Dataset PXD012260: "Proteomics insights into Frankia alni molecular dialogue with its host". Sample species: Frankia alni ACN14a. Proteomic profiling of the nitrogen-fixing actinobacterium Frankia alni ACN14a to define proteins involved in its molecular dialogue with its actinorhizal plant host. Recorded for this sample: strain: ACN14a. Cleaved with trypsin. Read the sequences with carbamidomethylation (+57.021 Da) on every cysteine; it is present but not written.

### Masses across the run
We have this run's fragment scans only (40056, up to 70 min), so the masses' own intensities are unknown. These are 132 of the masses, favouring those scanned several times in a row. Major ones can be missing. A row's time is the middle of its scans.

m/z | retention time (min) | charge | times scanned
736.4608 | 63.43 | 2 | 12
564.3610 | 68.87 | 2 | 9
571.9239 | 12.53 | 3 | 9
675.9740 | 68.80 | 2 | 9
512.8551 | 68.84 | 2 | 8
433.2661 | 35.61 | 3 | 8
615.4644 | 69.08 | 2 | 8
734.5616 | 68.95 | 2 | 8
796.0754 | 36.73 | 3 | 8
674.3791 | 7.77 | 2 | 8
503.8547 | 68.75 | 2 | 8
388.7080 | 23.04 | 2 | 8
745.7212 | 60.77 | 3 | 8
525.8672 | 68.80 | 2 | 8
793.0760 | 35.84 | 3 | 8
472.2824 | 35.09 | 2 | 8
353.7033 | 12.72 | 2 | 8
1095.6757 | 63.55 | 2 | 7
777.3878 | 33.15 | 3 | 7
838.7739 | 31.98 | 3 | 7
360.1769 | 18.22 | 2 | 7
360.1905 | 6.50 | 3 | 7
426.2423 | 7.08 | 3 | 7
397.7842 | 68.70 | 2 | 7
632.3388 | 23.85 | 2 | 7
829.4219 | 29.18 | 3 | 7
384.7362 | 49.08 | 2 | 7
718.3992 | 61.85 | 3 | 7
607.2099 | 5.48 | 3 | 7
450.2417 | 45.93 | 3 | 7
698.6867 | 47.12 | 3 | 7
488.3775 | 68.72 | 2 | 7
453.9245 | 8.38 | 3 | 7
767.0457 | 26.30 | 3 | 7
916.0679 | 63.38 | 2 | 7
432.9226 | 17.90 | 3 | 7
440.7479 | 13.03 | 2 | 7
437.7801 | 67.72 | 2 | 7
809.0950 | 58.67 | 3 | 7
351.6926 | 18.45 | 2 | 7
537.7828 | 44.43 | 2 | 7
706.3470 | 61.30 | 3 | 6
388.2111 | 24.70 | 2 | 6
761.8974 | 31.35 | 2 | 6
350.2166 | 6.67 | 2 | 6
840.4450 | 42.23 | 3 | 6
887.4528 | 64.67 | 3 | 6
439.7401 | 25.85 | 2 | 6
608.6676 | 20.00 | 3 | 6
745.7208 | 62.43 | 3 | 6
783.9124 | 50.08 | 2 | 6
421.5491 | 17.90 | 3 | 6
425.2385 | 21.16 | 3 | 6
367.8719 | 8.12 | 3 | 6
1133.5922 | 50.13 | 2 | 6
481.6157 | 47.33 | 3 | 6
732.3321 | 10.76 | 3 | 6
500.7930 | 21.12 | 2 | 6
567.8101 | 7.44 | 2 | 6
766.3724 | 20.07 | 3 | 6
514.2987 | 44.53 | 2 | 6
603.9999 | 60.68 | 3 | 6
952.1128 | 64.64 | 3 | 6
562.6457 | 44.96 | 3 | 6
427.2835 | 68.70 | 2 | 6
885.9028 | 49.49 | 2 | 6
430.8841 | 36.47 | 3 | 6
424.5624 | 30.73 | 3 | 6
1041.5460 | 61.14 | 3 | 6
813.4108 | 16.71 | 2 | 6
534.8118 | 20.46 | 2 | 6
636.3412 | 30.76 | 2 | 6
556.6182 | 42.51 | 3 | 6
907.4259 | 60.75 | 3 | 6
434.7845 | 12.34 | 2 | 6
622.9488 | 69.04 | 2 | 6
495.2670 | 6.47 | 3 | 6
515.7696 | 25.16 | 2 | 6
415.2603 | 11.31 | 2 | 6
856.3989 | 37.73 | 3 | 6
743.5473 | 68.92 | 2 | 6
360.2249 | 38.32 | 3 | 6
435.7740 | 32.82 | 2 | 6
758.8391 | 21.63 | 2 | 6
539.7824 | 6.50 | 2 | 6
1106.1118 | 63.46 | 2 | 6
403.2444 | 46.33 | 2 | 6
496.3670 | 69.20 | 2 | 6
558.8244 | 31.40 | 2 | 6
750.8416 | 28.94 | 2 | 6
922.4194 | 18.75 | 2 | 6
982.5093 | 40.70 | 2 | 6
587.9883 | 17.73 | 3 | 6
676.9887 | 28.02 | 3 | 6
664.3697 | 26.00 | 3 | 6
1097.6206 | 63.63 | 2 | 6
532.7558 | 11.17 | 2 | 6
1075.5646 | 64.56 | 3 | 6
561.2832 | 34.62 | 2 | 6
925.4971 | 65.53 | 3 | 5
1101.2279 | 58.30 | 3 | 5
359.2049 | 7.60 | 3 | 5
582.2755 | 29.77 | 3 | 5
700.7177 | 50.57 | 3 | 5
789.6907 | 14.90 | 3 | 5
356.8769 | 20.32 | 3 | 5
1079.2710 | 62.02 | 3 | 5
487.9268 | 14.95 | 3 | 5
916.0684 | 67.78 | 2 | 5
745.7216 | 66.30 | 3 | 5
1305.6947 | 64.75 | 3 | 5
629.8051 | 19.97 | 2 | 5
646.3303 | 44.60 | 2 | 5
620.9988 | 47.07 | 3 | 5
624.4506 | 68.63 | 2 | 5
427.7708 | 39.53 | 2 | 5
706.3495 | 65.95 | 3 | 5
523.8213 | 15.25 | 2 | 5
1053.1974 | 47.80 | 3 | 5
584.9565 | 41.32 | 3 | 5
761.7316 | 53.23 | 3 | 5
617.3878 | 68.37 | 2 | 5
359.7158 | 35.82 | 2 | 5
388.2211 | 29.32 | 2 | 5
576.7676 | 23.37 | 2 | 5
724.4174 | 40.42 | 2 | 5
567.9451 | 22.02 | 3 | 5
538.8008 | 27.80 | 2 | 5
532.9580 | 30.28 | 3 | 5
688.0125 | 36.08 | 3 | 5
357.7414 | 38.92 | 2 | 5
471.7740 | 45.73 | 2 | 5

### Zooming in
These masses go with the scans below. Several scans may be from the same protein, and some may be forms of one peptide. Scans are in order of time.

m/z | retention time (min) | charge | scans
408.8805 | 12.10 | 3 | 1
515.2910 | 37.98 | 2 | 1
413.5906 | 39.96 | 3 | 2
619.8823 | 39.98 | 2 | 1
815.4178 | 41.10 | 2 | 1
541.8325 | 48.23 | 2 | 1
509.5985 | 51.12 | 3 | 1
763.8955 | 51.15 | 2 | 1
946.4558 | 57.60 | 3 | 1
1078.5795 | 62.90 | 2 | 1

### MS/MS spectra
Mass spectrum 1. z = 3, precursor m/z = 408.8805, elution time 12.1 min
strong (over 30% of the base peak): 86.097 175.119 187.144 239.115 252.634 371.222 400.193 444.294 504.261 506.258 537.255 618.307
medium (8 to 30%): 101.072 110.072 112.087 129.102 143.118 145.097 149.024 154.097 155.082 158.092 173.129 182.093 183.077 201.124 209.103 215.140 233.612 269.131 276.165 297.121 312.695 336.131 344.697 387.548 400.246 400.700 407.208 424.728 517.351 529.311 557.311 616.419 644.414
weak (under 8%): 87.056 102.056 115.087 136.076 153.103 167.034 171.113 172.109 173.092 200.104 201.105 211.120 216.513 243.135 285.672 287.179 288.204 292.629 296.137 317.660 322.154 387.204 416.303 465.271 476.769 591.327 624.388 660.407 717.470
Call: AHRGDPM[+15.9949]GVLR
Confidence: confident, 99%
Source protein: ATP-dependent DNA helicase (FRAAL3805, Q0RJ65)
Fragment assignments: 86.097 L/I immonium, 110.072 H immonium, 112.087 R-NH3 immonium, 158.092 y_1-NH3+, 175.119 y_1+, 209.103 b_2+, 269.131 b_5++, 288.204 y_2+, 312.695 y_6-CH4SO++, 317.660 b_6++, 344.697 y_6++, 387.548 precursor-CH4SO+++, 444.294 y_4+, 537.255 b_5+, 591.327 y_5+, 624.388 y_6-CH4SO+

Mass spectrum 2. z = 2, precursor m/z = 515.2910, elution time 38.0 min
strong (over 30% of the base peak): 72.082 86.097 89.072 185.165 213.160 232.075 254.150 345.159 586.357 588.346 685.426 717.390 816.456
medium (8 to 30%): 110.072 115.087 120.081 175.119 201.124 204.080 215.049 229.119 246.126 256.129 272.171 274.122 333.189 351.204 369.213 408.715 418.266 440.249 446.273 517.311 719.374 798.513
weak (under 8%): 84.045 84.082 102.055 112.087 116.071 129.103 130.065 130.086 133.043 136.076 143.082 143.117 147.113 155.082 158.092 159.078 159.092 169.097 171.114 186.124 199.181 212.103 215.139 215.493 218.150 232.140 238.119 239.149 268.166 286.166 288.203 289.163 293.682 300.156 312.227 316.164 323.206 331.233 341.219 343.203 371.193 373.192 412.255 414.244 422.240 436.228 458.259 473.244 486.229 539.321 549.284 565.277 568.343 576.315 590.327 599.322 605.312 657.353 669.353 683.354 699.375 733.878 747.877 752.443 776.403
Call: ACLVPASLAK
Confidence: confident, 99%
Source protein: ATP-dependent DNA helicase (FRAAL3805, Q0RJ65)
Fragment assignments: 72.082 V immonium, 84.082 K-NH3 immonium, 86.097 L/I immonium, 129.103 y_1-H2O+, 130.086 y_1-NH3+, 133.043 C(cam) immonium, 147.113 y_1+, 201.124 y_2-NH3+, 204.080 a_2+, 218.150 y_2+, 232.075 b_2+, 238.119 internal PAS-H2O, 256.129 internal PAS, 268.166 internal VPA, 293.682 y_6++, 331.233 y_3+, 345.159 b_3+, 369.213 internal PASL, 373.192 internal CLV, 418.266 y_4+, 440.249 internal PASLA, 568.343 y_6-H2O+, 586.357 y_6+, 685.426 y_7+, 798.513 y_8+
Likely co-fragmented peptide: VLVEAAITGR, charge 2, m/z 514.81; its peaks: 175.119 y_1+, 213.160 b_2+, 232.140 y_2+, 312.227 b_3+, 333.189 y_3+, 446.273 y_4+, 517.311 y_5+, 588.346 y_6+, 717.390 y_7+, 816.456 y_8+

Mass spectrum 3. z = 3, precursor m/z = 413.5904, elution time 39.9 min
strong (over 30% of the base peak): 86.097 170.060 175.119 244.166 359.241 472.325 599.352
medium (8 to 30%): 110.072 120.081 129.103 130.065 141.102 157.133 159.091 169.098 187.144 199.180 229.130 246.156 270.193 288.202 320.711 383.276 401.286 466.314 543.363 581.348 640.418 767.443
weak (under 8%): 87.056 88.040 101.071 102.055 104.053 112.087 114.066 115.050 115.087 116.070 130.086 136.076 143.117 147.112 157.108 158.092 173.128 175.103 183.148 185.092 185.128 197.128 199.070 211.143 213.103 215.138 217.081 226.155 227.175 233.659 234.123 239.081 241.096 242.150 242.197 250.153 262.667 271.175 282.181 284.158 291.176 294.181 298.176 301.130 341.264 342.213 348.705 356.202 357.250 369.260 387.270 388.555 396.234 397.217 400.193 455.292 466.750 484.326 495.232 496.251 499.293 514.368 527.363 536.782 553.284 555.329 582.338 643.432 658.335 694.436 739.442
Call: RLLTDPALLAR
Confidence: confident, 99%
Source protein: ATP-dependent DNA helicase (FRAAL3805, Q0RJ65)
Fragment assignments: 86.097 L/I immonium, 88.040 D immonium, 112.087 R-NH3 immonium, 141.102 internal PA-CO, 157.108 y_1-H2O+, 157.133 internal AL-CO, 158.092 y_1-NH3+, 169.098 internal PA, 175.119 y_1+, 185.128 internal AL, 187.144 internal LT-CO, 197.128 internal LT-H2O, 199.070 internal TD-H2O, 199.180 internal LL-CO, 215.138 internal LT, 217.081 internal TD, 227.175 internal LL, 229.130 y_2-NH3+, 233.659 b_4-H2O++, 242.197 a_2+, 246.156 y_2+, 270.193 b_2+, 282.181 internal PAL, 291.176 b_5-H2O++, 320.711 y_6++, 342.213 y_3-NH3+, 348.705 b_6++, 359.241 y_3+, 383.276 b_3+, 466.314 b_4-H2O+, 472.325 y_4+, 484.326 b_4+, 543.363 y_5+, 581.348 b_5-H2O+, 599.352 b_5+, 640.418 y_6+, 739.442 a_7+, 767.443 b_7+

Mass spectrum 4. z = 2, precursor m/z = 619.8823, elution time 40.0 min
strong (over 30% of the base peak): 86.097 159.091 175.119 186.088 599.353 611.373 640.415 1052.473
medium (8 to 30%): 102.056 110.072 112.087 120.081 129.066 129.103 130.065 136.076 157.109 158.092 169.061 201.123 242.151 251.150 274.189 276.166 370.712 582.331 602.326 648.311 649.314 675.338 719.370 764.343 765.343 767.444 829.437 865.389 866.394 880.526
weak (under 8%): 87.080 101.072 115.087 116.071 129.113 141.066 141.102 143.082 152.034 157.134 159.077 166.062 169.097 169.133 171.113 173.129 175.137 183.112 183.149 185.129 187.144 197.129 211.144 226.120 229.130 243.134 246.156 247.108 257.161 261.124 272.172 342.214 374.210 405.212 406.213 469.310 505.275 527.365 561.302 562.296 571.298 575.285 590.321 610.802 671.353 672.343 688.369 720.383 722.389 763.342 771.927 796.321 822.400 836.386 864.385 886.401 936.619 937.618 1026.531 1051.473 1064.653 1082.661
The same neutral mass as scan 3, in a different charge state and at about the same time. Shared peaks include scan 3's b_5+, b_7+, y_1+, y_2+ and y_6+.
Call: RLLTDPALLAR
Confidence: confident, 99%
Source protein: ATP-dependent DNA helicase (FRAAL3805, Q0RJ65)
Fragment assignments: 86.097 L/I immonium, 112.087 R-NH3 immonium, 129.113 a_1+, 157.109 y_1-H2O+, 158.092 y_1-NH3+, 175.119 y_1+, 229.130 y_2-NH3+, 246.156 y_2+, 342.214 y_3-NH3+, 582.331 b_5-NH3+, 599.353 b_5+, 611.373 precursor-NH3++, 640.415 y_6+, 767.444 b_7+, 880.526 b_8+, 1064.653 b_10+, 1082.661 y_10+

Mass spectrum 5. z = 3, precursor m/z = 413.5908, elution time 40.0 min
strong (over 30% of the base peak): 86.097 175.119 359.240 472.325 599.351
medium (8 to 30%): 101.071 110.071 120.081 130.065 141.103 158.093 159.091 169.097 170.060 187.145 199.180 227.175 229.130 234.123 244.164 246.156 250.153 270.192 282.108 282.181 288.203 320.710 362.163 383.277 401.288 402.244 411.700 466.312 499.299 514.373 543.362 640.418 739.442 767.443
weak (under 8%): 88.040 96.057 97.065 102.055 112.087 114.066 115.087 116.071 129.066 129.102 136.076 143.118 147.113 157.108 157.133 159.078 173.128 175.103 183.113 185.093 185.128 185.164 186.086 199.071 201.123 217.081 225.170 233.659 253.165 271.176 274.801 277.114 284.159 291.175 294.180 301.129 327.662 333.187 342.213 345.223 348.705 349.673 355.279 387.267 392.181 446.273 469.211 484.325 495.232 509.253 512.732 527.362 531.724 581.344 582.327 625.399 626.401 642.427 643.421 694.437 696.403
Same neutral mass as scan 4, in a different charge state and at about the same time. Shared peaks include that scan's b_5+, b_7+, y_1+, y_2+ and y_6+.
Call: RLLTDPALLAR
Confidence: confident, 99%
Source protein: ATP-dependent DNA helicase (FRAAL3805, Q0RJ65)
Fragment assignments: 86.097 L/I immonium, 88.040 D immonium, 112.087 R-NH3 immonium, 141.103 internal PA-CO, 157.108 y_1-H2O+, 157.133 internal AL-CO, 158.093 y_1-NH3+, 169.097 internal PA, 175.119 y_1+, 185.128 internal AL, 199.071 internal TD-H2O, 199.180 internal LL-CO, 217.081 internal TD, 227.175 internal LL, 229.130 y_2-NH3+, 233.659 b_4-H2O++, 246.156 y_2+, 253.165 b_2-NH3+, 270.192 b_2+, 282.181 internal PAL, 291.175 b_5-H2O++, 320.710 y_6++, 342.213 y_3-NH3+, 348.705 b_6++, 355.279 a_3+, 359.240 y_3+, 383.277 b_3+, 466.312 b_4-H2O+, 472.325 y_4+, 484.325 b_4+, 543.362 y_5+, 581.344 b_5-H2O+, 582.327 b_5-NH3+, 599.351 b_5+, 640.418 y_6+, 696.403 b_6+, 739.442 a_7+, 767.443 b_7+

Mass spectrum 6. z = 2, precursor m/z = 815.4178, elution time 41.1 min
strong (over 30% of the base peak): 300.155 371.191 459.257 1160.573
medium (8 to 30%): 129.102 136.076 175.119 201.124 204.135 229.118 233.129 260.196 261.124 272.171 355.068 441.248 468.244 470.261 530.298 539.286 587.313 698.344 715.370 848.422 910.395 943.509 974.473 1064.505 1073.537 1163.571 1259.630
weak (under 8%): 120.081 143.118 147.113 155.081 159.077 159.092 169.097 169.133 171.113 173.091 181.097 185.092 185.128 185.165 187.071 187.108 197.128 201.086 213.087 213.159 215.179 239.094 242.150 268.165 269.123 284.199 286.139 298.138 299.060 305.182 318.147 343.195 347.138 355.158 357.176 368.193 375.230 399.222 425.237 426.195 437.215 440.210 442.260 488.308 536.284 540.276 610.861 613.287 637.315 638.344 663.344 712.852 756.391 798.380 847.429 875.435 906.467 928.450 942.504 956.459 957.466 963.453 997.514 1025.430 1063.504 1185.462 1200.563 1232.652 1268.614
Call: ADLAVSVCVQGAPGTGK
Confidence: confident, 99%
Source protein: ATP-dependent DNA helicase (FRAAL3805, Q0RJ65)
Fragment assignments: 129.102 y_1-H2O+, 143.118 internal AV-CO, 147.113 y_1+, 155.081 internal PG, 159.077 a_2+, 169.097 internal AP, 171.113 internal AV, 185.128 internal LA, 187.071 b_2+, 187.108 y_2-NH3+, 201.124 internal DL-CO, 204.135 y_2+, 229.118 internal DL, 284.199 internal LAV, 300.155 b_3+, 305.182 y_3+, 343.195 a_4+, 347.138 internal SVC, 371.191 b_4+, 399.222 internal DLAV, 441.248 y_5-H2O+, 459.257 y_5+, 470.261 b_5+, 530.298 y_6+, 539.286 b_6-H2O+, 587.313 y_7+, 638.344 b_7-H2O+, 698.344 y_8-NH3+, 715.370 y_8+, 798.380 b_8-H2O+, 956.459 y_10-H2O+, 957.466 y_10-H2O+ 13C, 974.473 y_10+, 1073.537 y_11+, 1160.573 y_12+, 1259.630 y_13+, 1268.614 b_13+

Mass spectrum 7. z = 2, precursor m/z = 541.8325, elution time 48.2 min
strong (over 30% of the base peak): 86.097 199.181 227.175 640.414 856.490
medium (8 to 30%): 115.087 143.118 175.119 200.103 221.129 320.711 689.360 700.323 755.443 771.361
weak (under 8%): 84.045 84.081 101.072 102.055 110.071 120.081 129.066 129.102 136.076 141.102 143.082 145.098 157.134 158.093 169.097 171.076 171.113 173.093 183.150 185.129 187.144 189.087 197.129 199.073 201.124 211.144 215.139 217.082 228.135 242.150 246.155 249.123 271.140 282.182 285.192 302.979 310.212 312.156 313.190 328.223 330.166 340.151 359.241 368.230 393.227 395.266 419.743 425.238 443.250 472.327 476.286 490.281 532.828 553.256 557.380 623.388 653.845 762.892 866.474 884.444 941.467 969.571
Relative to scan 3, the neutral mass is about 156.10 Da lighter. Recurring here: scan 3's y_1+, y_2+, y_3+, y_4+, y_6+ and y_6++. Shifted by that mass: scan 3's b_3+ to 227.175 (b_2+ here), b_4+ to 328.223 (b_3+ here), b_5+ to 443.250 (b_4+ here).
Call: LLTDPALLAR
Confidence: confident, 99%
Source protein: ATP-dependent DNA helicase (FRAAL3805, Q0RJ65)
Fragment assignments: 86.097 L/I immonium, 141.102 internal PA-CO, 157.134 internal AL-CO, 158.093 y_1-NH3+, 169.097 internal PA, 175.119 y_1+, 185.129 internal AL, 187.144 internal LT-CO, 189.087 internal TD-CO, 197.129 internal LT-H2O, 199.073 internal TD-H2O, 199.181 a_2+, 215.139 internal LT, 217.082 internal TD, 227.175 b_2+, 246.155 y_2+, 282.182 internal PAL, 310.212 b_3-H2O+, 312.156 internal LTD-H2O, 320.711 y_6++, 328.223 b_3+, 330.166 internal LTD, 359.241 y_3+, 395.266 internal PALL, 419.743 y_8-H2O++, 425.238 b_4-H2O+, 443.250 b_4+, 472.327 y_4+, 476.286 y_9-H2O++, 532.828 precursor-H2O++, 623.388 y_6-NH3+, 640.414 y_6+, 755.443 y_7+, 856.490 y_8+, 969.571 y_9+

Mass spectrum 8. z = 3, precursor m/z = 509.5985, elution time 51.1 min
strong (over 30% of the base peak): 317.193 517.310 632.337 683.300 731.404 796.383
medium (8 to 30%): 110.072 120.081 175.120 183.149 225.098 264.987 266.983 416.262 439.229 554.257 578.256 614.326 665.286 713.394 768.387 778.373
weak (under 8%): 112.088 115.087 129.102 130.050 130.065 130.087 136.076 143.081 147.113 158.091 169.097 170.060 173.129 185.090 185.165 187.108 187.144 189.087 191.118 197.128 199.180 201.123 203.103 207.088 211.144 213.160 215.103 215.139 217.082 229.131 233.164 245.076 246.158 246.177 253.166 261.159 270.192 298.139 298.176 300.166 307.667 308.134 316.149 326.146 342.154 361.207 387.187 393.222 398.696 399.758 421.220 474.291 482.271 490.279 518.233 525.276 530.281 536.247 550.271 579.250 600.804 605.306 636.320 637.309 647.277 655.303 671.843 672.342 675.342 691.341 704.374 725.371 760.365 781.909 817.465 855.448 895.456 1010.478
Call: HSTLDELVDTVAAR
Confidence: confident, 99%
Source protein: ATP-dependent DNA helicase (FRAAL3805, Q0RJ65)
Fragment assignments: 110.072 H immonium, 112.088 R-NH3 immonium, 115.087 internal AA-CO, 143.081 internal AA, 158.091 y_1-NH3+, 173.129 internal TV-CO, 175.120 y_1+, 185.165 internal LV-CO, 187.108 internal VD-CO, 187.144 internal TL-CO, 189.087 internal ST, 197.128 internal TL-H2O, 201.123 internal TV, 207.088 b_2-H2O+, 213.160 internal LV, 215.103 internal VD, 215.139 internal TL, 217.082 internal DT, 225.098 b_2+, 229.131 y_2-NH3+, 245.076 internal DE, 246.158 y_2+, 298.139 internal VDT-H2O, 300.166 y_3-NH3+, 307.667 y_6-H2O++, 308.134 b_3-H2O+, 316.149 internal VDT, 317.193 y_3+, 326.146 b_3+, 342.154 b_6++, 387.187 internal DTVA, 398.696 b_7++, 416.262 y_4+, 421.220 b_4-H2O+, 439.229 b_4+, 517.310 y_5+, 536.247 b_5-H2O+, 554.257 b_5+, 614.326 y_6-H2O+, 632.337 y_6+, 655.303 a_6+, 665.286 b_6-H2O+, 683.300 b_6+, 713.394 y_7-H2O+, 731.404 y_7+, 768.387 a_7+, 778.373 b_7-H2O+, 796.383 b_7+, 895.456 b_8+, 1010.478 b_9+

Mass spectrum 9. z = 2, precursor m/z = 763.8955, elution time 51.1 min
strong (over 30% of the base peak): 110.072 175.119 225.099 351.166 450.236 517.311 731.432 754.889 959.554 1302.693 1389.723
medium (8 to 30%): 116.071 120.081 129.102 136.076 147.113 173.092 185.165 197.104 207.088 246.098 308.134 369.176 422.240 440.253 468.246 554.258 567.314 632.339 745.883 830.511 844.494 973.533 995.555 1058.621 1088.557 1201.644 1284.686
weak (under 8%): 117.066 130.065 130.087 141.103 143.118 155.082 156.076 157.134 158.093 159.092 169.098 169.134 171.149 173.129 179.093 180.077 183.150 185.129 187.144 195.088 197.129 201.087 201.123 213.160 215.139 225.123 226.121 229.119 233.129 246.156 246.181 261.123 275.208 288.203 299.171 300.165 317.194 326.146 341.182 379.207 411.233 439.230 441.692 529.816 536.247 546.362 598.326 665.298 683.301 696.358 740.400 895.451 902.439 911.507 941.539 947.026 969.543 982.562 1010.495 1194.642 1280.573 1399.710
Same neutral mass as scan 8, at another charge and at about the same time. The peaks in common include scan 8's b_5+, b_6+, b_8+, y_1+, y_2+, y_3+, y_5+ and y_6+.
Call: HSTLDELVDTVAAR
Confidence: confident, 99%
Source protein: ATP-dependent DNA helicase (FRAAL3805, Q0RJ65)
Fragment assignments: 110.072 H immonium, 158.093 y_1-NH3+, 173.129 internal TV-CO, 175.119 y_1+, 185.165 internal LV-CO, 187.144 internal TL-CO, 197.104 a_2+, 197.129 internal TL-H2O, 201.123 internal TV, 207.088 b_2-H2O+, 213.160 internal LV, 215.139 internal TL, 225.099 b_2+, 229.119 internal LD, 246.156 y_2+, 300.165 y_3-NH3+, 308.134 b_3-H2O+, 317.194 y_3+, 326.146 b_3+, 411.233 a_4+, 439.230 b_4+, 517.311 y_5+, 536.247 b_5-H2O+, 554.258 b_5+, 632.339 y_6+, 683.301 b_6+, 754.889 precursor-H2O++, 844.494 y_8+, 895.451 b_8+, 973.533 y_9+, 1088.557 y_10+, 1201.644 y_11+, 1284.686 y_12-H2O+, 1302.693 y_12+, 1389.723 y_13+

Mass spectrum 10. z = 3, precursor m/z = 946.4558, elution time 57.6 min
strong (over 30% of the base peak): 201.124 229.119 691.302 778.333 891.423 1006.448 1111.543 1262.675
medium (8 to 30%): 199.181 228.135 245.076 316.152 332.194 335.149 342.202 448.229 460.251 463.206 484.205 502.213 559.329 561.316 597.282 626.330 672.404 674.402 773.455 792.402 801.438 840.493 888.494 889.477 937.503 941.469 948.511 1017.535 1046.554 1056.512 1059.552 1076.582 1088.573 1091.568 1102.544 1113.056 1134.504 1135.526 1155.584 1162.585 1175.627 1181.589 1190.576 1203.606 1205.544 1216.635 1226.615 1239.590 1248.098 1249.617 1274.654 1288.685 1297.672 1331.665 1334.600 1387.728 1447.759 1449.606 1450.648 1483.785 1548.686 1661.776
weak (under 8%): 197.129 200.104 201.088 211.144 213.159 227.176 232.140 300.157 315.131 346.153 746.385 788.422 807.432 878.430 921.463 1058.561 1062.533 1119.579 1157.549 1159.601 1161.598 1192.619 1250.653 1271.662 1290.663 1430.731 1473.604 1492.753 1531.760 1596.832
Call: DLIDGTPGVGHLIVDEAQDLSPMQCR isolated at M+1
Confidence: confident, 99%
Source protein: ATP-dependent DNA helicase (FRAAL3805, Q0RJ65)
Fragment assignments: 199.181 internal LI-CO, 200.104 internal AQ, 201.088 internal EA, 201.124 a_2+, 213.159 internal IV, 227.176 internal LI, 229.119 b_2+, 245.076 internal DE, 315.131 internal AQD, 316.152 internal DLS, 335.149 y_2+, 342.202 b_3+, 346.153 y_5++, 448.229 internal PGVGH, 463.206 y_3+, 561.316 internal PGVGHL, 597.282 b_6-H2O+, 691.302 y_5+, 778.333 y_6+, 891.423 y_7+, 1006.448 y_8+, 1062.533 b_11+, 1102.544 y_20-H2O++, 1111.543 y_20++, 1113.056 b_22-H2O++, 1134.504 y_9+, 1175.627 b_12+, 1181.589 y_22-H2O++, 1190.576 y_22++, 1205.544 y_10+, 1239.590 y_23-NH3++, 1248.098 y_23++, 1288.685 b_13+, 1334.600 y_11+, 1449.606 y_12+, 1548.686 y_13+, 1661.776 y_14+

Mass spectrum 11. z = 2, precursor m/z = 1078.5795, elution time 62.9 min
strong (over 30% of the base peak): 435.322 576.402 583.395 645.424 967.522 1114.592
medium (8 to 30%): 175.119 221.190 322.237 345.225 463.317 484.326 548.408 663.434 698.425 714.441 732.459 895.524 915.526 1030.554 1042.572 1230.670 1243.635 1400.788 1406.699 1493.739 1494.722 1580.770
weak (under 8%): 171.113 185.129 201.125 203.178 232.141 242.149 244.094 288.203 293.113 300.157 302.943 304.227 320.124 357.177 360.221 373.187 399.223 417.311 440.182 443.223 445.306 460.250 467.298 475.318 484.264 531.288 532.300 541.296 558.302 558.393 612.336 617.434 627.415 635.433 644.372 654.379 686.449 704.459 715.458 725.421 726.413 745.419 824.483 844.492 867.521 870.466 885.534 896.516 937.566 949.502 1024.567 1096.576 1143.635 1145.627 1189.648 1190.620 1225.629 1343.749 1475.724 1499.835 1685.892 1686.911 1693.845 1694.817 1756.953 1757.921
Call: not identified

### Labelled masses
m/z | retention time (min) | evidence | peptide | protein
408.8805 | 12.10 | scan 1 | AHRGDPM[+15.9949]GVLR | ATP-dependent DNA helicase (Q0RJ65)
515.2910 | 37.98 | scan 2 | ACLVPASLAK | ATP-dependent DNA helicase (Q0RJ65)
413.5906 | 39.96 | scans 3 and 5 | RLLTDPALLAR | ATP-dependent DNA helicase (Q0RJ65)
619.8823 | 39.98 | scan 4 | RLLTDPALLAR | ATP-dependent DNA helicase (Q0RJ65)
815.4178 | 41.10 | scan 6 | ADLAVSVCVQGAPGTGK | ATP-dependent DNA helicase (Q0RJ65)
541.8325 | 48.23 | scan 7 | LLTDPALLAR | ATP-dependent DNA helicase (Q0RJ65)
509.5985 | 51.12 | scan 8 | HSTLDELVDTVAAR | ATP-dependent DNA helicase (Q0RJ65)
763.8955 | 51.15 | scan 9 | HSTLDELVDTVAAR | ATP-dependent DNA helicase (Q0RJ65)
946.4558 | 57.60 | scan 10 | DLIDGTPGVGHLIVDEAQDLSPMQCR isolated at M+1 | ATP-dependent DNA helicase (Q0RJ65)
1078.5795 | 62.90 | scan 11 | unknown | -

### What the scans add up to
- Scans 1, 2, 3, 4, 5, 6, 7, 8, 9 and 10: 7 peptides of ATP-dependent DNA helicase (FRAAL3805, Q0RJ65). These scans cover residues 238-248, 334-350, 401-414, 542-552, 593-618 and 783-792 of its 866 residues.